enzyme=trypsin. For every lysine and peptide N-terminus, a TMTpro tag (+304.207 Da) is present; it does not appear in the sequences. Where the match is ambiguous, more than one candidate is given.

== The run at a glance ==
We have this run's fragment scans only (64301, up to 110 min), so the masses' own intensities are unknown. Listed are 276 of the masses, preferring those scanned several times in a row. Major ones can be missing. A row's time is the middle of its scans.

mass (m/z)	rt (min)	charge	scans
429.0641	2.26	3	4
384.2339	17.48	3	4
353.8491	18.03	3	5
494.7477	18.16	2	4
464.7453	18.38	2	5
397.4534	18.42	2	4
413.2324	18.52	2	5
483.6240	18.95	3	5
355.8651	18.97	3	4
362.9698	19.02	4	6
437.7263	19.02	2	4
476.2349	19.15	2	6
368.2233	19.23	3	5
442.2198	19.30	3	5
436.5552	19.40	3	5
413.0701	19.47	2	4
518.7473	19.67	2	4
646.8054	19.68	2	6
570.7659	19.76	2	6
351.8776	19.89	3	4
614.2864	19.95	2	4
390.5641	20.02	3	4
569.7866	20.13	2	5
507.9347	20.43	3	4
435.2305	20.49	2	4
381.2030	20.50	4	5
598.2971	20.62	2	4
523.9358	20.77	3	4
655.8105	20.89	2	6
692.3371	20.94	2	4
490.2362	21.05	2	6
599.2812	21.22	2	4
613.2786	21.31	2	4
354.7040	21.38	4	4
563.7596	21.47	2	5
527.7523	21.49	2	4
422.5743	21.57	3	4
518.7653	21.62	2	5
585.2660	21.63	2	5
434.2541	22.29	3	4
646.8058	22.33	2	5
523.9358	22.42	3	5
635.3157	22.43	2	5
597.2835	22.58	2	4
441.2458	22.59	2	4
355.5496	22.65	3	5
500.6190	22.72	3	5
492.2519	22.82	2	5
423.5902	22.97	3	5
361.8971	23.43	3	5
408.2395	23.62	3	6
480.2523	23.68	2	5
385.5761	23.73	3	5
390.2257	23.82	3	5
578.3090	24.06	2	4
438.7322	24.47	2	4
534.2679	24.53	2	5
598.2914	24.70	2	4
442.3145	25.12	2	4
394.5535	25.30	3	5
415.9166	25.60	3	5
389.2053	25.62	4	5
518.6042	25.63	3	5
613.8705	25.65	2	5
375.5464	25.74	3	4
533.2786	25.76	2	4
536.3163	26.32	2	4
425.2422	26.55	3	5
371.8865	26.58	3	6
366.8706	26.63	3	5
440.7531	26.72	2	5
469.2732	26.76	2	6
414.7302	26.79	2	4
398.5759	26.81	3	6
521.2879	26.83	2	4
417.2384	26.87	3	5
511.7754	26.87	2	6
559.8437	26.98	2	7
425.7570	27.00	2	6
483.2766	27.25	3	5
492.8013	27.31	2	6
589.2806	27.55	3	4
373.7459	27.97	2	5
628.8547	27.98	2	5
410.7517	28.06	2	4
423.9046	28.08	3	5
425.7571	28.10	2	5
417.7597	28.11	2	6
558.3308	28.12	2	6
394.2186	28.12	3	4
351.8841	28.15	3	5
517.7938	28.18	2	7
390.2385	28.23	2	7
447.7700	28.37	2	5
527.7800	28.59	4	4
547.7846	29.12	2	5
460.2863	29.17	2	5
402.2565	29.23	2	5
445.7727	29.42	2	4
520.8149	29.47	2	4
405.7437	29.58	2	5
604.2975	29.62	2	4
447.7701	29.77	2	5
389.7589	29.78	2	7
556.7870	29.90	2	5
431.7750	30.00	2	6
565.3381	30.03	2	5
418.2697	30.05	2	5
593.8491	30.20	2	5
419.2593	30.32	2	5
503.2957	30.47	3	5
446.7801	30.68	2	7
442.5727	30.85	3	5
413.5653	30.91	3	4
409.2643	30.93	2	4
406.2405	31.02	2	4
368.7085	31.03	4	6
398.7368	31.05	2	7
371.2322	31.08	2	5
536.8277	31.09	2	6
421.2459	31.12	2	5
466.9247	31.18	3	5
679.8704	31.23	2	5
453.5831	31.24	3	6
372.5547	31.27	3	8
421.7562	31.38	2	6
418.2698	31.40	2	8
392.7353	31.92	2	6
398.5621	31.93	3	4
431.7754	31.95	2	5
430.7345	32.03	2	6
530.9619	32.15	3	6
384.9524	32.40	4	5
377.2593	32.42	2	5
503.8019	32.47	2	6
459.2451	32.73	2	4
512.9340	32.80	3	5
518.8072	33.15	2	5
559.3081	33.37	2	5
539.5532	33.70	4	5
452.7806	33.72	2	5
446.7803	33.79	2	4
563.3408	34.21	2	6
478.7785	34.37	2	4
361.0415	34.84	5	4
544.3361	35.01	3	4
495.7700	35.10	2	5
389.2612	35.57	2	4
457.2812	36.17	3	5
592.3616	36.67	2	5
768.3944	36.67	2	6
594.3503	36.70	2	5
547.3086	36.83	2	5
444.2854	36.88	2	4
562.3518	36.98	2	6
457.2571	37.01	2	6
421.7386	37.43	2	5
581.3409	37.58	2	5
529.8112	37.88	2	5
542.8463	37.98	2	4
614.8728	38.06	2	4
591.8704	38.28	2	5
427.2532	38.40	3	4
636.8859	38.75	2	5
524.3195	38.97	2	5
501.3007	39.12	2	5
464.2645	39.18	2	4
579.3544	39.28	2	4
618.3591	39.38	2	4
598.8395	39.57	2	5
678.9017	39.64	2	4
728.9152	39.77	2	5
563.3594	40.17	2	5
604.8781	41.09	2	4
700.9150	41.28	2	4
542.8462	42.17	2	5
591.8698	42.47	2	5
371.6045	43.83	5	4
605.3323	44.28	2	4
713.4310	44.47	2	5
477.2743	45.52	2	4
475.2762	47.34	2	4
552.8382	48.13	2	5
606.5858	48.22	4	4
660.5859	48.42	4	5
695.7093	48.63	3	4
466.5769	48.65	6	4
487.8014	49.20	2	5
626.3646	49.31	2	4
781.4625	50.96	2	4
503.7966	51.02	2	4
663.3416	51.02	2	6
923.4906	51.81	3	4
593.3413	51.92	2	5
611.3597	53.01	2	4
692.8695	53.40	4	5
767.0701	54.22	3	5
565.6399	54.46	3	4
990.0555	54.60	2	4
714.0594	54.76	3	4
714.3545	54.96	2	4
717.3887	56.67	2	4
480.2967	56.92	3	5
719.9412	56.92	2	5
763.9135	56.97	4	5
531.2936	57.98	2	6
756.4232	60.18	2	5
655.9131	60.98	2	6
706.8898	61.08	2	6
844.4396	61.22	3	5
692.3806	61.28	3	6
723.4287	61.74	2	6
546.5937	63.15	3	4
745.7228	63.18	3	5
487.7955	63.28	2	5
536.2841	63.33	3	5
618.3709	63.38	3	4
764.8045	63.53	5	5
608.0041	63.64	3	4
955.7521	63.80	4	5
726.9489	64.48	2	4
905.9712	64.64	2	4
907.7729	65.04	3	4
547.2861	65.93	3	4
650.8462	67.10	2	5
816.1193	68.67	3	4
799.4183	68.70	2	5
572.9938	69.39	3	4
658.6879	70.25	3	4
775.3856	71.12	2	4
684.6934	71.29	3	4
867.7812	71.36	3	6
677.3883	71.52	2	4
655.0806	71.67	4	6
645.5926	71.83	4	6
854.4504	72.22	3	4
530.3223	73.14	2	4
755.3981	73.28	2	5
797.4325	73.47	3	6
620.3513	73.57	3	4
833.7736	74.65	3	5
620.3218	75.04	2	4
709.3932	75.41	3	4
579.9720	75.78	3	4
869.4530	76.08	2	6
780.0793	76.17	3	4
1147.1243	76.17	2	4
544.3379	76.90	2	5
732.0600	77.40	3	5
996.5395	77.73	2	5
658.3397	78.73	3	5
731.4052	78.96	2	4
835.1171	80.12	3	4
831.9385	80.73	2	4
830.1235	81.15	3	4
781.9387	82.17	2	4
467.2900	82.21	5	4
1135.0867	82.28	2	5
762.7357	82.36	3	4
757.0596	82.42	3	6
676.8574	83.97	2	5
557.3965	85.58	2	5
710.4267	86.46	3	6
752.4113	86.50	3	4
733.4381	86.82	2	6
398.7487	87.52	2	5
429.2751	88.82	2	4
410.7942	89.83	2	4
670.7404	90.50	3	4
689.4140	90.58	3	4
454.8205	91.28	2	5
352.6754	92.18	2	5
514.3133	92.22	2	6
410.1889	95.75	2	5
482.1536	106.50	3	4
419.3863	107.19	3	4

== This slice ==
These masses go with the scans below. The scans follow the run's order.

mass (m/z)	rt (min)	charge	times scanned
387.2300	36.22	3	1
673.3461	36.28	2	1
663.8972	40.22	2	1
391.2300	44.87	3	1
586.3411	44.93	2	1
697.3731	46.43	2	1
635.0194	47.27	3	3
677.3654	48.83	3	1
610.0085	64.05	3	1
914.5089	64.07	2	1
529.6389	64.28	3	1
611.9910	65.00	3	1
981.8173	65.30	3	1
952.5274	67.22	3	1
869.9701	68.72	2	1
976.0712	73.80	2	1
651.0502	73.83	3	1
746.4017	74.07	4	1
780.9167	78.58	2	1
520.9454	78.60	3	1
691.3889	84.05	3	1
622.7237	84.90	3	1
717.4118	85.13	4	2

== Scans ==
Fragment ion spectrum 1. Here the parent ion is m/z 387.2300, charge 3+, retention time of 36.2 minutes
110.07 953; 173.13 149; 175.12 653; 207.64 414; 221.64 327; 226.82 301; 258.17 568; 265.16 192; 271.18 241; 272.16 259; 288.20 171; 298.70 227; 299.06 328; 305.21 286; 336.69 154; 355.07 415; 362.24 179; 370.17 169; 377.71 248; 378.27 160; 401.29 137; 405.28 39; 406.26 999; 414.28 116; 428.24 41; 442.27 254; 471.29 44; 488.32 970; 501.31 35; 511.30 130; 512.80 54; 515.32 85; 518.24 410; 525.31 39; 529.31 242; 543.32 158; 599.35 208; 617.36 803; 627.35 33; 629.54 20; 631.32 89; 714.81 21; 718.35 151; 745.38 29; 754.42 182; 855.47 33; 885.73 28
Hits:
1) THESILR (99%)
Fragment assignments: {"y1 +R": 175.12, "y2 +L": 288.20, "y3 +I": 401.29, "y4 +S": 488.32, "y5 +E": 617.36, "y6 +H": 754.42, "y6++": 377.71, "b1 +T": 406.26, "b2 +H": 543.32, "b2++": 272.16, "b3++ +E": 336.69, "y2-NH3": 271.18, "y4-NH3": 471.29, "y5-H2O": 599.35, "b2-H2O": 525.31, "a1": 378.27, "a2": 515.32, "imm. H": 110.07, "cleaved tag": 305.21}

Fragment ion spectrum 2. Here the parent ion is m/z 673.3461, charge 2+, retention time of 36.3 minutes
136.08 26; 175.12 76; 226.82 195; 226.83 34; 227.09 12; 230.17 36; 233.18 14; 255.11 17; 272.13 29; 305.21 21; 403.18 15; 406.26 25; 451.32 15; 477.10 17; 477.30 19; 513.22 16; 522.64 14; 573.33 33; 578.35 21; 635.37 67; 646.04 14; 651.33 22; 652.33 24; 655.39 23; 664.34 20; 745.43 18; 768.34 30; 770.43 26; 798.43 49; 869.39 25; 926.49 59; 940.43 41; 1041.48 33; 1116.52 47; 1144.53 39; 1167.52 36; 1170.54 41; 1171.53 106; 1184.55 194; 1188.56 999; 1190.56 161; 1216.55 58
Hits:
1) TATGYQMNR (99%)
Fragment assignments: {"y1 +R": 175.12, "y6": 768.34, "y7 +T": 869.39, "y8 +A": 940.43, "b1 +T": 406.26, "b2 +A": 477.30, "b3 +T": 578.35, "b4 +G": 635.37, "b5 +Y": 798.43, "b6 +Q": 926.49, "y2-NH3": 272.13, "y3-NH3": 403.18, "a5": 770.43, "precursor-H2O++": 664.34, "imm. Y": 136.08, "cleaved tag": 305.21}

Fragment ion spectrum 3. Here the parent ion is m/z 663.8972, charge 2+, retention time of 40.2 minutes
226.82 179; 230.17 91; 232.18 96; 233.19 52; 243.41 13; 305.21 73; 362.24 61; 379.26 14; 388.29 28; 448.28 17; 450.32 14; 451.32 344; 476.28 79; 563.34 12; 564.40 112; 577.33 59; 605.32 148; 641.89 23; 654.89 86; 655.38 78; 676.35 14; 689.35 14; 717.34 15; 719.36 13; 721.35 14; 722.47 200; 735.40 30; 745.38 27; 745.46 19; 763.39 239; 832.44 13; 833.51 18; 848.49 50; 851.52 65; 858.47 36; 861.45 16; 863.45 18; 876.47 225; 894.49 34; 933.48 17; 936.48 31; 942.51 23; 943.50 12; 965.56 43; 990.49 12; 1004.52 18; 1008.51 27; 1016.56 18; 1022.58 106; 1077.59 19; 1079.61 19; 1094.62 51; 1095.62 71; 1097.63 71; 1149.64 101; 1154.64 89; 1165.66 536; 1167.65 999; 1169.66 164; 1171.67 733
Hits:
1) GNEGTIK (95%)
Fragment assignments: {"y1 +K": 451.32, "y2 +I": 564.40, "y4 +GT": 722.47, "y5 +E": 851.52, "y6 +N": 965.56, "b1 +G": 362.24, "b2 +N": 476.28, "b3 +E": 605.32, "b5 +GT": 763.39, "b6 +I": 876.47, "y5-H2O": 833.51, "b5-H2O": 745.38, "b6-H2O": 858.47, "a2": 448.28, "a3": 577.33, "a5": 735.40, "a6": 848.49, "precursor-H2O++": 654.89, "precursor-NH3++": 655.38, "cleaved tag": 305.21}

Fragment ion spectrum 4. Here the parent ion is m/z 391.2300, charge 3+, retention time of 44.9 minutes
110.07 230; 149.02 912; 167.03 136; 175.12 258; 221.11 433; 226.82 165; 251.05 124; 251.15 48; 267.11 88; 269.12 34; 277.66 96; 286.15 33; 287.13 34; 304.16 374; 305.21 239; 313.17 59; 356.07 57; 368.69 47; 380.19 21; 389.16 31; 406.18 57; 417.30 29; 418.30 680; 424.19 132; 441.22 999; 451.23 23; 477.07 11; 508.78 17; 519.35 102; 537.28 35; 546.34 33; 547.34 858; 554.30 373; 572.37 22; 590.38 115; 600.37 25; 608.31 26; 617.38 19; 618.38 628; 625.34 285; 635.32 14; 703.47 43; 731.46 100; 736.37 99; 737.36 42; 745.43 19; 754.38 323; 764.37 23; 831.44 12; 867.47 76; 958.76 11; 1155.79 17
Hits:
1) LEALHER (99%)
Fragment assignments: {"y1 +R": 175.12, "y2 +E": 304.16, "y3 +H": 441.22, "y3++": 221.11, "y4 +L": 554.30, "y4++": 277.66, "y5 +A": 625.34, "y5++": 313.17, "y6 +E": 754.38, "b1 +L": 418.30, "b2 +E": 547.34, "b3 +A": 618.38, "b4 +L": 731.46, "y2-H2O": 286.15, "y2-NH3": 287.13, "y3-NH3": 424.19, "y4-NH3": 537.28, "y5-NH3": 608.31, "y6-H2O": 736.37, "y6-NH3": 737.36, "y6-H2O++": 368.69, "b3-H2O": 600.37, "a2": 519.35, "a3": 590.38, "a4": 703.47, "int(LH)": 251.15, "int(HE)": 267.11, "int(LHE)": 380.19, "int(EALH)": 451.23, "imm. H": 110.07, "cleaved tag": 305.21}

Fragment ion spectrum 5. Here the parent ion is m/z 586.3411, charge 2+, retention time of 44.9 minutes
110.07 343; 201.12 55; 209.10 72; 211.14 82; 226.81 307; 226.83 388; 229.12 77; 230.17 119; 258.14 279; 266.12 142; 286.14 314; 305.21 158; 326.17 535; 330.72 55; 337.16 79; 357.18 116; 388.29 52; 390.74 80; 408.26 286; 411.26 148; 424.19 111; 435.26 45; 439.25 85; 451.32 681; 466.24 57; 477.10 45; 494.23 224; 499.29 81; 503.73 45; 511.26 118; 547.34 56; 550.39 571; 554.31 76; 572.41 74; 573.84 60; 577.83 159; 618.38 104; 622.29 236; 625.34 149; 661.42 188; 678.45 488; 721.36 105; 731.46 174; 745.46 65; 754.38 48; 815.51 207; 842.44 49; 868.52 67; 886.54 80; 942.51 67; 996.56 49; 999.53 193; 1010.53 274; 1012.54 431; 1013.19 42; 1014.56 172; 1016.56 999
The same neutral mass as scan 4, in a different charge state and at about the same time. The peaks in common include that scan's b2, b3, b4, y4, y5 and y6.
Hits:
1) LEALHER (90%)
Fragment assignments: {"y4": 554.31, "y5 +A": 625.34, "y6 +E": 754.38, "b2 +LE": 547.34, "b3 +A": 618.38, "b4 +L": 731.46, "b5 +H": 868.52, "b6++ +E": 499.29, "y3-NH3": 424.19, "precursor-NH3++": 577.83, "imm. H": 110.07, "cleaved tag": 305.21}

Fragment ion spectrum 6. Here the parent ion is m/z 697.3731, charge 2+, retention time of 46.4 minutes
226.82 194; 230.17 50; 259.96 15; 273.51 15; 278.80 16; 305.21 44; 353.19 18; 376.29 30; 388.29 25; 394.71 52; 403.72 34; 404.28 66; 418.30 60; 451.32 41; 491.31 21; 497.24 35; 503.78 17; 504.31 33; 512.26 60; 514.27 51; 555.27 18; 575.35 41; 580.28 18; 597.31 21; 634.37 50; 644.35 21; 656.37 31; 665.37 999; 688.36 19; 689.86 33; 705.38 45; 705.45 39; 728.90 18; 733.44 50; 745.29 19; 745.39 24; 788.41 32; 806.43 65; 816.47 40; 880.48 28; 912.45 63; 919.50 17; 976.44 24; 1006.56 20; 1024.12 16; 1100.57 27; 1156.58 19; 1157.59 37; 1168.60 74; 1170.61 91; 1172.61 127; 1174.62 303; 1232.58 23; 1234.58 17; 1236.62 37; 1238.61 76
Hits:
1) LSEVM[+15.9949]PGAGGR (90%)
Fragment assignments: {"y6": 514.27, "y10": 976.44, "b1 +L": 418.30, "b3 +SE": 634.37, "b4 +V": 733.44, "b5 +M[+15.9949]": 880.48, "y6-NH3": 497.24, "y7-CH4SO": 597.31, "y10-CH4SO": 912.45, "b5-CH4SO": 816.47, "a4": 705.45, "precursor-CH4SO++": 665.37, "precursor-H2O++": 688.36, "cleaved tag": 305.21}

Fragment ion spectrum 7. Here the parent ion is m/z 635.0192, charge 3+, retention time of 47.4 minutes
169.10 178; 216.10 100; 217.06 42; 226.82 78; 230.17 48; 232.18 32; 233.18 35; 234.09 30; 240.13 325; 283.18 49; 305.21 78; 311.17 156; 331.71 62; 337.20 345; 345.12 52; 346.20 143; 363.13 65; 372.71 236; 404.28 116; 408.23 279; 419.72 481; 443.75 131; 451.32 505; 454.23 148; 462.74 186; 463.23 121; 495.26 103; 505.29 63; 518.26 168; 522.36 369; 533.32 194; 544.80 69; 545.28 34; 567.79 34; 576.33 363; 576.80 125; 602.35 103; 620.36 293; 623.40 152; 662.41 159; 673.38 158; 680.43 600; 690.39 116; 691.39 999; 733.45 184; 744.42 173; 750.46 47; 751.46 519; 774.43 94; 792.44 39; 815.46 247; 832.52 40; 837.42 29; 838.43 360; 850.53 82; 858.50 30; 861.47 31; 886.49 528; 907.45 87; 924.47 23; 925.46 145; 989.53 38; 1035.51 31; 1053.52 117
Hits:
1) VESAM[+15.9949]SQVAGTAK (99%)
Fragment assignments: {"y1 +K": 451.32, "y2 +A": 522.36, "y3 +T": 623.40, "y4 +G": 680.43, "y5 +A": 751.46, "y6 +V": 850.53, "b1 +V": 404.28, "b2 +E": 533.32, "b3 +S": 620.36, "b4 +A": 691.39, "b5 +M[+15.9949]": 838.43, "b6 +S": 925.46, "b7 +Q": 1053.52, "y4-H2O": 662.41, "y4-H2O++": 331.71, "y5-H2O": 733.45, "y6-H2O": 832.52, "b3-H2O": 602.35, "b4-H2O": 673.38, "b5-CH4SO": 774.43, "b6-CH4SO": 861.47, "b6-H2O": 907.45, "b7-CH4SO": 989.53, "b7-H2O": 1035.51, "int(SQ)": 216.10, "int(M[+15.9949]SQ-H2O)": 345.12, "int(M[+15.9949]SQ)": 363.13, "cleaved tag": 305.21}

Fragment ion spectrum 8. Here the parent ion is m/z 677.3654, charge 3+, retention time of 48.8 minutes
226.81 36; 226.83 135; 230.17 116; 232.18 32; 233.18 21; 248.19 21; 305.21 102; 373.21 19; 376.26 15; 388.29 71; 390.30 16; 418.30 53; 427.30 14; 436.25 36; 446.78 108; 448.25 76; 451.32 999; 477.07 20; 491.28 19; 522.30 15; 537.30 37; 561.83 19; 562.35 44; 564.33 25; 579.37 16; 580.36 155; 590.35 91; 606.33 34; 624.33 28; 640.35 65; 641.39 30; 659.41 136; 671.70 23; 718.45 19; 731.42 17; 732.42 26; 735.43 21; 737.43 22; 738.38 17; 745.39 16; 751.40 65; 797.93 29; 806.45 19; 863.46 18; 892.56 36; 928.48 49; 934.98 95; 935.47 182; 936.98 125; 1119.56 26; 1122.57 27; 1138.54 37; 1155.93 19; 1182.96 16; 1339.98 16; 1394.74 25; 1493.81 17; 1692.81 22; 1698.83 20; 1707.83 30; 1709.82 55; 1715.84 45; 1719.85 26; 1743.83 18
Hits:
1) MTVDTNGDGKIDR (90%)
Fragment assignments: {"y5": 892.56, "y5++": 446.78, "y9++": 640.35, "y10 +D": 1394.74, "y11 +V": 1493.81, "y12++ +T": 797.93, "b1 +M": 436.25, "b2 +T": 537.30, "b4 +VD": 751.40, "b8": 1138.54, "b12++": 928.48, "precursor-NH3+++": 671.70, "cleaved tag": 305.21}

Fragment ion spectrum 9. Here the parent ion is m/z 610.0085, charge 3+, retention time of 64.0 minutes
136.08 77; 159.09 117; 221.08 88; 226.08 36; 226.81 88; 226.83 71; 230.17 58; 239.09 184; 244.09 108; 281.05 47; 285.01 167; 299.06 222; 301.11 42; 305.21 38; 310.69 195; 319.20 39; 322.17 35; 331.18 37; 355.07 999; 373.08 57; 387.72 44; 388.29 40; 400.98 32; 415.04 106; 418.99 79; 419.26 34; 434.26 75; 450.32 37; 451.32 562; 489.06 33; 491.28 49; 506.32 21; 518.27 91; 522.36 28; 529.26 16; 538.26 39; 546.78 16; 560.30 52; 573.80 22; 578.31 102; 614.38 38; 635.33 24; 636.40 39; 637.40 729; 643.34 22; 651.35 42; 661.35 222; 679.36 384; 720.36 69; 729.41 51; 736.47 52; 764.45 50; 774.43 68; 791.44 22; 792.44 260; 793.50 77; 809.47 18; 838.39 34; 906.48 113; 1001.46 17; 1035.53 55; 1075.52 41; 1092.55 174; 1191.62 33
Hits:
1) EGSTLNEGVWK (99%)
Fragment assignments: {"y1 +K": 451.32, "y2 +W": 637.40, "y2++": 319.20, "y3 +V": 736.47, "b1 +E": 434.26, "b2 +G": 491.28, "b3 +S": 578.31, "b4 +T": 679.36, "b5 +L": 792.44, "b6 +N": 906.48, "b7 +E": 1035.53, "b8 +G": 1092.55, "b9 +V": 1191.62, "y2-NH3++": 310.69, "b3-H2O": 560.30, "b4-H2O": 661.35, "b5-H2O": 774.43, "b8-NH3": 1075.52, "a5": 764.45, "int(NE-H2O)": 226.08, "int(NE)": 244.09, "int(NEG)": 301.11, "imm. W": 159.09, "cleaved tag": 305.21}

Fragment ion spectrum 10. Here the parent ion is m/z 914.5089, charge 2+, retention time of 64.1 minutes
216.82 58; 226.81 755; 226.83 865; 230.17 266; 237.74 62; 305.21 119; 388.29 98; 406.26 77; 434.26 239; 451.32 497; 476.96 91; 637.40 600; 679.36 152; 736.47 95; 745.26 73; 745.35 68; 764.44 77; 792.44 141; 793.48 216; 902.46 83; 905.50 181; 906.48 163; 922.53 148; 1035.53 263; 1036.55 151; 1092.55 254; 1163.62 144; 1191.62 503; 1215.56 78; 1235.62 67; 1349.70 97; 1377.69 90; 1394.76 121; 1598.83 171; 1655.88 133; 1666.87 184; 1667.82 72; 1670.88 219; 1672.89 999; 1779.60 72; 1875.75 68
The same neutral mass as scan 9, in a different charge state and at about the same time. The peaks in common include scan 9's b5, b6, b7, b8, b9, y1, y2 and y3.
Hits:
1) EGSTLNEGVWK (99%)
Fragment assignments: {"y1 +K": 451.32, "y2 +W": 637.40, "y3 +V": 736.47, "y4 +G": 793.48, "y5 +E": 922.53, "y10": 1394.76, "b1 +E": 434.26, "b4 +GST": 679.36, "b5 +L": 792.44, "b6 +N": 906.48, "b7 +E": 1035.53, "b8 +G": 1092.55, "b9 +V": 1191.62, "b10 +W": 1377.69, "a1": 406.26, "a9": 1163.62, "a10": 1349.70, "precursor-H2O++": 905.50, "cleaved tag": 305.21}

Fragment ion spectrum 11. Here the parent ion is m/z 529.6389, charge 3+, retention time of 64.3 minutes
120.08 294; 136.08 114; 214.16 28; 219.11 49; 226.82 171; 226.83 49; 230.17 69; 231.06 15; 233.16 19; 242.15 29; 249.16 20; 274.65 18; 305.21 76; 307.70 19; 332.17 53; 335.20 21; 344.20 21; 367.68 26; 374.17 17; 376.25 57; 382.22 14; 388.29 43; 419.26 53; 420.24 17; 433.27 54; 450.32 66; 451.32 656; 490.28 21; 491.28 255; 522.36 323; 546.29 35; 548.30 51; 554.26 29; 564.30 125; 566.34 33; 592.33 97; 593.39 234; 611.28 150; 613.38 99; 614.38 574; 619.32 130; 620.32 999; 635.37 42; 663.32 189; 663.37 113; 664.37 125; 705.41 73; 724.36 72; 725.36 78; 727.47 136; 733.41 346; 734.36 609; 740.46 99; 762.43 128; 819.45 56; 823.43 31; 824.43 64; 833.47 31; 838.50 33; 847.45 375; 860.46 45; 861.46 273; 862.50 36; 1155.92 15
Hits:
1) QDDALFAAK (99%)
Fragment assignments: {"y1 +K": 451.32, "y2 +A": 522.36, "y3 +A": 593.39, "y4 +F": 740.46, "b1 +Q": 433.27, "b2 +D": 548.30, "b3 +D": 663.32, "b4 +A": 734.36, "b5 +L": 847.45, "a5": 819.45, "imm. F": 120.08, "cleaved tag": 305.21}
Likely co-fragmented peptide: DGSVVVLGYTDR/3 at m/z 528.96, with y4 554.26, b3 564.30, y5 611.28, y6 724.36, b5 762.43, y7 823.43

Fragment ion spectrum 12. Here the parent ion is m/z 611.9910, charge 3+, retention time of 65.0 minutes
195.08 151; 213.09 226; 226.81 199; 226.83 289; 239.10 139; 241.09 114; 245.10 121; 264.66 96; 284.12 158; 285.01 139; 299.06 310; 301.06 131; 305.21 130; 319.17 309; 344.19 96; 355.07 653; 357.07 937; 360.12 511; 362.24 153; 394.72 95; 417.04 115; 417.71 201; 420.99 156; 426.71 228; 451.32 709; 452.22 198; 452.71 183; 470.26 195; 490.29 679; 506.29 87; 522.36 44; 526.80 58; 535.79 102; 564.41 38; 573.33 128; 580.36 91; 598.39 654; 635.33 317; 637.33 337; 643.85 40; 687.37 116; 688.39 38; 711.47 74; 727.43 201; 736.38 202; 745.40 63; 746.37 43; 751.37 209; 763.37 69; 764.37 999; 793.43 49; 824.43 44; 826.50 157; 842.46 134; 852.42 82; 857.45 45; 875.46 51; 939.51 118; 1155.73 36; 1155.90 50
Hits:
1) GGSEEPM[+15.9949]DLFK (99%)
Fragment assignments: {"y1 +K": 451.32, "y2 +F": 598.39, "y3 +L": 711.47, "y4 +D": 826.50, "y6++ +PM[+15.9949]": 535.79, "b1 +G": 362.24, "b3 +GS": 506.29, "b4 +E": 635.33, "b5 +E": 764.37, "b5-H2O": 746.37, "a5": 736.38, "int(PM[+15.9949]D)": 360.12, "cleaved tag": 305.21}

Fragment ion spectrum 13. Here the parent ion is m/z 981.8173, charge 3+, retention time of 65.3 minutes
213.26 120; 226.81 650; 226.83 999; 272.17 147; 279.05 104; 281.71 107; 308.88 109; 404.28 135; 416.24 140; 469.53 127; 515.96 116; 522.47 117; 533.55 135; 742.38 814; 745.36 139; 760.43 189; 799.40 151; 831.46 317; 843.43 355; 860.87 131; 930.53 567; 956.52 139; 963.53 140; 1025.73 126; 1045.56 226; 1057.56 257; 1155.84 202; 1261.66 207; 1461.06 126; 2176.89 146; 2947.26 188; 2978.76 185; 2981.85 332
Hits:
1) VQNNAVDSGQDYSGFTLTPSAQSPR (90%)
Fragment assignments: {"y2 +PR": 272.17, "y7": 742.38, "y8 +T": 843.43, "y9 +L": 956.52, "y10 +T": 1057.56, "y12 +GF": 1261.66, "b1 +V": 404.28, "b4 +QNN": 760.43, "b5 +A": 831.46, "b6 +V": 930.53, "b7 +D": 1045.56}

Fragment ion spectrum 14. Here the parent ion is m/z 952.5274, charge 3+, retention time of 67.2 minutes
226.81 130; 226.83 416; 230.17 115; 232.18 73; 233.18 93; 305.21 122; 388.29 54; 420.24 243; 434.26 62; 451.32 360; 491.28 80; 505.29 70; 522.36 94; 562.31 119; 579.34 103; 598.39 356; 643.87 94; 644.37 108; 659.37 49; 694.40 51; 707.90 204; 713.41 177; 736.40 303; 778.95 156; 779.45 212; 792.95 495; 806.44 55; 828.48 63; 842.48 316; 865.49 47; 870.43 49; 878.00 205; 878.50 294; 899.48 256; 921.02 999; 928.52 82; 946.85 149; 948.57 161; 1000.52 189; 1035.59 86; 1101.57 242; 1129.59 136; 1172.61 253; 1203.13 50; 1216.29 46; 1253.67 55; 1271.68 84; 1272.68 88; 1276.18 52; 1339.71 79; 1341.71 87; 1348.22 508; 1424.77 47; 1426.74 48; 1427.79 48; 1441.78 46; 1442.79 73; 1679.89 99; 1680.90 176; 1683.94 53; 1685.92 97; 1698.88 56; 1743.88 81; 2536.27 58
Hits:
1) DAAYKEQGLVATTGEDFK (99%)
Fragment assignments: {"y1 +K": 451.32, "y2 +F": 598.39, "y3 +D": 713.41, "y5 +GE": 899.48, "y6 +T": 1000.52, "y7 +T": 1101.57, "y8 +A": 1172.61, "y9 +V": 1271.68, "y11 +GL": 1441.78, "y13 +EQ": 1698.88, "b1 +D": 420.24, "b2 +A": 491.28, "b3 +A": 562.31, "b5++ +YK": 579.34, "b6++ +E": 643.87, "b7++ +Q": 707.90, "b8++ +G": 736.40, "b9++ +L": 792.95, "b10 +V": 1683.94, "b10++": 842.48, "b11++ +A": 878.00, "b12++ +T": 928.52, "b16++": 1129.59, "b17++ +F": 1203.13, "y9-H2O": 1253.67, "precursor-NH3+++": 946.85, "cleaved tag": 305.21, "b6++ isotope": 644.37, "b11++ isotope": 878.50, "y9 isotope": 1272.68, "y11 isotope": 1442.79}

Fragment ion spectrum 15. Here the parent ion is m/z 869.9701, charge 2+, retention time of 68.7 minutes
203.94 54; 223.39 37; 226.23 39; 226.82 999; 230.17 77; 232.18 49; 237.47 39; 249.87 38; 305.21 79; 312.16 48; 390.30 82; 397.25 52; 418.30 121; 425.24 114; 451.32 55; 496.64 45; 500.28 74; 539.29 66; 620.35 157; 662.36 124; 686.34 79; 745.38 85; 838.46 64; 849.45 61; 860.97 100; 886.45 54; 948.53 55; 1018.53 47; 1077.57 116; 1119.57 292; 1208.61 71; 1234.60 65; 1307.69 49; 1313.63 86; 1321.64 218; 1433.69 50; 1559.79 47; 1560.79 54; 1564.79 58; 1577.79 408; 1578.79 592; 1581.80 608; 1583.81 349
Hits:
1) LSDTQVEMVVSAR (99%)
Fragment assignments: {"y6": 662.36, "y9 +QVE": 1018.53, "y10 +T": 1119.57, "y11 +D": 1234.60, "y12 +S": 1321.64, "b1 +L": 418.30, "b3 +SD": 620.35, "b5 +TQ": 849.45, "b6 +V": 948.53, "b7 +E": 1077.57, "b8 +M": 1208.61, "b9 +V": 1307.69, "a1": 390.30, "precursor-H2O++": 860.97, "cleaved tag": 305.21}

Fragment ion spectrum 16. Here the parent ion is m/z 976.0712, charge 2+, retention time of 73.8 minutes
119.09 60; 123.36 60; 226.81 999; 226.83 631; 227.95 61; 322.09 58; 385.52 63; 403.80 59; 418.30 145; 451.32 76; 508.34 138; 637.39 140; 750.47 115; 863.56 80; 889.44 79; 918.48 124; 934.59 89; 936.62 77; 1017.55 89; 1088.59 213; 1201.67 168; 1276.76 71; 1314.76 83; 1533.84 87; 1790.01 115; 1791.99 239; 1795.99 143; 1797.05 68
Hits:
1) LGAEGGEVAIIEGK (99%)
Fragment assignments: {"y1 +K": 451.32, "y2 +G": 508.34, "y3 +E": 637.39, "y4 +I": 750.47, "y5 +I": 863.56, "y6 +A": 934.59, "y10": 1276.76, "y13 +GAE": 1533.84, "b1 +L": 418.30, "b7": 918.48, "b8 +V": 1017.55, "b9 +A": 1088.59, "b10 +I": 1201.67, "b11 +I": 1314.76}

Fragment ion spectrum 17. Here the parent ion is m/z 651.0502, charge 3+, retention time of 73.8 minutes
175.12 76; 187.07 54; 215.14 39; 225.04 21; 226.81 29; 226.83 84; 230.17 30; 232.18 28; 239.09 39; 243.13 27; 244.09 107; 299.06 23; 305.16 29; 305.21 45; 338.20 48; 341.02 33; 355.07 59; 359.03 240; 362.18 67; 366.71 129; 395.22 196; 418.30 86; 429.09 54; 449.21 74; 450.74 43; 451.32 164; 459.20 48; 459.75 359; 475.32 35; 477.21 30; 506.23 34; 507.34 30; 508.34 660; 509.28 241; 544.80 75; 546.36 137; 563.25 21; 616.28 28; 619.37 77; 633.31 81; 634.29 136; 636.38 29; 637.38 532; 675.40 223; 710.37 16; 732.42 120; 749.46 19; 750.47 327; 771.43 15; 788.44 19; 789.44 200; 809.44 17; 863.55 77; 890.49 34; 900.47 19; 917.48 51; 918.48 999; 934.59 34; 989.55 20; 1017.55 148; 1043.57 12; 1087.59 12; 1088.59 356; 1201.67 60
Same neutral mass as scan 16, at another charge and at about the same time. The peaks in common include that scan's b9, b10, y1, y2, y3, y4, y5 and y6.
Hits:
1) LGAEGGEVAIIEGK (99%)
Fragment assignments: {"y1 +K": 451.32, "y2 +G": 508.34, "y3 +E": 637.38, "y4 +I": 750.47, "y5 +I": 863.55, "y6 +A": 934.59, "b1 +L": 418.30, "b2 +G": 475.32, "b3 +A": 546.36, "b4 +E": 675.40, "b5 +G": 732.42, "b6 +G": 789.44, "b7 +E": 918.48, "b8 +V": 1017.55, "b9 +A": 1088.59, "b10 +I": 1201.67, "y3-H2O": 619.37, "b6-H2O": 771.43, "b7-H2O": 900.47, "a7": 890.49, "a8": 989.55, "int(EG)": 187.07, "int(IE-CO)": 215.14, "int(IE)": 243.13, "int(EGG)": 244.09, "cleaved tag": 305.21}

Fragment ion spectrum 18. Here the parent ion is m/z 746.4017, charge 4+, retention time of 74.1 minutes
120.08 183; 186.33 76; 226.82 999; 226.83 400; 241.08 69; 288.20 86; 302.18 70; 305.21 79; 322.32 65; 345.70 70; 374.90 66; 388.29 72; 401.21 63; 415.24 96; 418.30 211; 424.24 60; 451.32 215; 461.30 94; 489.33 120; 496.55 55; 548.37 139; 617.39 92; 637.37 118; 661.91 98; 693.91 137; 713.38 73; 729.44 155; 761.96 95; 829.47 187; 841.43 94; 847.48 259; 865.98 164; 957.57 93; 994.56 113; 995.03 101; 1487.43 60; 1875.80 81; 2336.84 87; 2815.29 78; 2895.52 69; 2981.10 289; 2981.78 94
Hits:
1) IAQETFEEGSEALKQDM[+15.9949]K (99%)
Fragment assignments: {"y1 +K": 451.32, "y3 +DM[+15.9949]": 713.38, "y4 +Q": 841.43, "y5++ +K": 637.37, "y6++ +L": 693.91, "y7++ +A": 729.44, "y10++ +GSE": 865.98, "y12++ +EE": 995.03, "b1 +I": 418.30, "b2 +A": 489.33, "b3 +Q": 617.39, "b5 +ET": 847.48, "b6 +F": 994.56, "y6-CH4SO++": 661.91, "b5-H2O": 829.47, "imm. F": 120.08, "cleaved tag": 305.21}

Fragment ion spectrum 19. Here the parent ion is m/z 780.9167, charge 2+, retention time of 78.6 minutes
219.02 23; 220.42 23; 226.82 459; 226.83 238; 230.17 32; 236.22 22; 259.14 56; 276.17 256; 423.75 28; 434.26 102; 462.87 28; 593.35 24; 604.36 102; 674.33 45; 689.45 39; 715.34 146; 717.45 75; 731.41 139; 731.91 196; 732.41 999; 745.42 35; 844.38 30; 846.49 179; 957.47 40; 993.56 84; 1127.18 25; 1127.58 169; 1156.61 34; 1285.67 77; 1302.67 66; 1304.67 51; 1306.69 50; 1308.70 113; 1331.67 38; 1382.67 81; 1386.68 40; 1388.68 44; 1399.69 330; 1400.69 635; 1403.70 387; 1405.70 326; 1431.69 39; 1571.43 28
Hits:
1) EGLLEFYETR (99%)
Fragment assignments: {"y2 +TR": 276.17, "y5 +FYE": 715.34, "y6 +E": 844.38, "y7 +L": 957.47, "y9 +GL": 1127.58, "b1 +E": 434.26, "b3 +GL": 604.36, "b4 +L": 717.45, "b5 +E": 846.49, "b6 +F": 993.56, "b7 +Y": 1156.61, "b8 +E": 1285.67, "y2-NH3": 259.14, "a4": 689.45}

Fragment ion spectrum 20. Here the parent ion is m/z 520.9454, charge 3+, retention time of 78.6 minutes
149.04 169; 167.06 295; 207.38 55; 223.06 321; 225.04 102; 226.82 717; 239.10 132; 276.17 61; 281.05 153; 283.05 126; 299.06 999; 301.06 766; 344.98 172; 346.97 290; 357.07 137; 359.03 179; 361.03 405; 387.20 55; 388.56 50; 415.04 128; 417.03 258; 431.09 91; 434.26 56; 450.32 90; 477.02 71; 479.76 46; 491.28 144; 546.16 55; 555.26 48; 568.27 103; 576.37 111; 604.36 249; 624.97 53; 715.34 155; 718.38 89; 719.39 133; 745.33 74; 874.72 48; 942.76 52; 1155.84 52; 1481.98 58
The same neutral mass as scan 19, at another charge and at about the same time. The peaks in common include that scan's b1, b3, y2 and y5.
Hits:
1) EGLLEFYETR (90%)
Fragment assignments: {"y2 +TR": 276.17, "y4 +YE": 568.27, "y5 +F": 715.34, "b1 +E": 434.26, "b2 +G": 491.28, "b3 +L": 604.36, "y3-H2O": 387.20, "a3": 576.37}

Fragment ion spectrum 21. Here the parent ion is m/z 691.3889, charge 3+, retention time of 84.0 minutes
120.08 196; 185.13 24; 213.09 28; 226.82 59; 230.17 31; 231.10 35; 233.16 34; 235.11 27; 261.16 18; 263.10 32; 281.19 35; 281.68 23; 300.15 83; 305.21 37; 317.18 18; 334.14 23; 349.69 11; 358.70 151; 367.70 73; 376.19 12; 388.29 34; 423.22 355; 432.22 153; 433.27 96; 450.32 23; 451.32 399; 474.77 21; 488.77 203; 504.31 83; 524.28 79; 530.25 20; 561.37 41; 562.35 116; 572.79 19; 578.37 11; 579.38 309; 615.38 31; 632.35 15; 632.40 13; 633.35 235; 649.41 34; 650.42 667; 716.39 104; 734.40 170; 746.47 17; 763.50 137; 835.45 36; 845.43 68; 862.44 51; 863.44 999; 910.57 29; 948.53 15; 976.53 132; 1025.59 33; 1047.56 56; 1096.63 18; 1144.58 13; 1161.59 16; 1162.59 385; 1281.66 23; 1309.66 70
Hits:
1) QAETEIADFIAQK (99%)
Fragment assignments: {"y1 +K": 451.32, "y2 +Q": 579.38, "y3 +A": 650.42, "y4 +I": 763.50, "y5 +F": 910.57, "y6 +D": 1025.59, "y7 +A": 1096.63, "b1 +Q": 433.27, "b2 +A": 504.31, "b3 +E": 633.35, "b4 +T": 734.40, "b5 +E": 863.44, "b6 +I": 976.53, "b7 +A": 1047.56, "b8 +D": 1162.59, "b9 +F": 1309.66, "y2-H2O": 561.37, "y2-NH3": 562.35, "y2-NH3++": 281.68, "y3-H2O": 632.40, "y4-NH3": 746.47, "b4-H2O": 716.39, "b5-H2O": 845.43, "b8-H2O": 1144.58, "a5": 835.45, "a6": 948.53, "a9": 1281.66, "int(IA)": 185.13, "int(ET-H2O)": 213.09, "int(ET)": 231.10, "int(FI-CO)": 233.16, "int(DF-CO)": 235.11, "int(FI)": 261.16, "int(DF)": 263.10, "int(IAD)": 300.15, "int(ADF)": 334.14, "int(DFI)": 376.19, "imm. F": 120.08, "cleaved tag": 305.21}

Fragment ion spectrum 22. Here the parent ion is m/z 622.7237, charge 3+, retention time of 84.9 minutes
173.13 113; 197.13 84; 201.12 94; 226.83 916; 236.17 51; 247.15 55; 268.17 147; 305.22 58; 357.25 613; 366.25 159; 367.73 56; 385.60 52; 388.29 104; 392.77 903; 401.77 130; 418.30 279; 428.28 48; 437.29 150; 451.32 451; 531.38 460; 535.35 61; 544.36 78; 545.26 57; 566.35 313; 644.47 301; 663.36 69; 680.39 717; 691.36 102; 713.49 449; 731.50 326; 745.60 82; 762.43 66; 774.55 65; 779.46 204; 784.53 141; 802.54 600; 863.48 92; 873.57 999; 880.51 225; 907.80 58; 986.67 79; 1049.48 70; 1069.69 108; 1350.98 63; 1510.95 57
Hits:
1) ILLSAAITVNDK (99%)
Fragment assignments: {"y1 +K": 451.32, "y2 +D": 566.35, "y3 +N": 680.39, "y4 +V": 779.46, "y5 +T": 880.51, "b1 +I": 418.30, "b2 +L": 531.38, "b3 +L": 644.47, "b4 +S": 731.50, "b5 +A": 802.54, "b6 +A": 873.57, "y3-NH3": 663.36, "y4-NH3": 762.43, "y5-NH3": 863.48, "b4-H2O": 713.49, "b5-H2O": 784.53, "b8-H2O": 1069.69, "a5": 774.55, "int(LS-CO)": 173.13, "int(LS)": 201.12, "cleaved tag": 305.22}

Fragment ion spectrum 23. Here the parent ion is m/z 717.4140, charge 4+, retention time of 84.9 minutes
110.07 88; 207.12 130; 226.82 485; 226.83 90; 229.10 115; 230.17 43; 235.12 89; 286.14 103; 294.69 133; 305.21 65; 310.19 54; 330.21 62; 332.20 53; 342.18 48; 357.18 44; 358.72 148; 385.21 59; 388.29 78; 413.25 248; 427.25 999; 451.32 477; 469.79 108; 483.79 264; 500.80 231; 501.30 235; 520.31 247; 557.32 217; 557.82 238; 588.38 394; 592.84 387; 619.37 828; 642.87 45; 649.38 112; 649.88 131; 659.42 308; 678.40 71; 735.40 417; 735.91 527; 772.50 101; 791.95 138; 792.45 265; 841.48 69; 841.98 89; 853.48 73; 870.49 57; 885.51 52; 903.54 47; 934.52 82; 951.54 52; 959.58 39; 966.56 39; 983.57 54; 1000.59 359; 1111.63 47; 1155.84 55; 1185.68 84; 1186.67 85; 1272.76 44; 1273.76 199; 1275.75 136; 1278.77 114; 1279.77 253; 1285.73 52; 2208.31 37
Hits:
1) TNVPHIFAIGDIVGQPMLAHK (99%)
Fragment assignments: {"y1 +K": 451.32, "y2 +H": 588.38, "y2++": 294.69, "y3 +A": 659.42, "y3++": 330.21, "y4 +L": 772.50, "y5 +M": 903.54, "y6 +P": 1000.59, "y6++": 500.80, "y8 +GQ": 1185.68, "y9++ +V": 642.87, "y13++": 841.98, "b2 +TN": 520.31, "b3 +V": 619.37, "b5 +PH": 853.48, "b5++": 427.25, "b6 +I": 966.56, "b6++": 483.79, "b7++ +F": 557.32, "b8++ +A": 592.84, "b9++ +I": 649.38, "b11++ +GD": 735.40, "b12++ +I": 791.95, "b13++ +V": 841.48, "y6-NH3": 983.57, "y7-NH3": 1111.63, "int(PH-CO)": 207.12, "int(PM)": 229.10, "int(PH)": 235.12, "int(IGD)": 286.14, "int(IFA)": 332.20, "int(PML)": 342.18, "int(AIGD)": 357.18, "int(GDIV)": 385.21, "imm. H": 110.07, "cleaved tag": 305.21, "y6++ isotope": 501.30, "b7++ isotope": 557.82, "b9++ isotope": 649.88, "b11++ isotope": 735.91, "y8 isotope": 1186.67}

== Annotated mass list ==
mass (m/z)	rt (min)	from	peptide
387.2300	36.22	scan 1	THESILR
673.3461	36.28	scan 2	TATGYQMNR
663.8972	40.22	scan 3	GNEGTIK
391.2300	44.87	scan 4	LEALHER
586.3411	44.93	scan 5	LEALHER
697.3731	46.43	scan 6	LSEVM[+15.9949]PGAGGR
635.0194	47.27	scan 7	VESAM[+15.9949]SQVAGTAK
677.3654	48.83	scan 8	MTVDTNGDGKIDR
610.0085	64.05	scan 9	EGSTLNEGVWK
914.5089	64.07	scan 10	EGSTLNEGVWK
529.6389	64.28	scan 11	QDDALFAAK
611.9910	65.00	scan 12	GGSEEPM[+15.9949]DLFK
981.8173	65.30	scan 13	VQNNAVDSGQDYSGFTLTPSAQSPR
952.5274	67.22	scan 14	DAAYKEQGLVATTGEDFK
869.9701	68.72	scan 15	LSDTQVEMVVSAR
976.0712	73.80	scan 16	LGAEGGEVAIIEGK
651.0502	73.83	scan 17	LGAEGGEVAIIEGK
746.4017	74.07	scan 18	IAQETFEEGSEALKQDM[+15.9949]K
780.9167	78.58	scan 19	EGLLEFYETR
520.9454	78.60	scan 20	EGLLEFYETR
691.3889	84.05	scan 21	QAETEIADFIAQK
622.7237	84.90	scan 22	ILLSAAITVNDK
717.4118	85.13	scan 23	TNVPHIFAIGDIVGQPMLAHK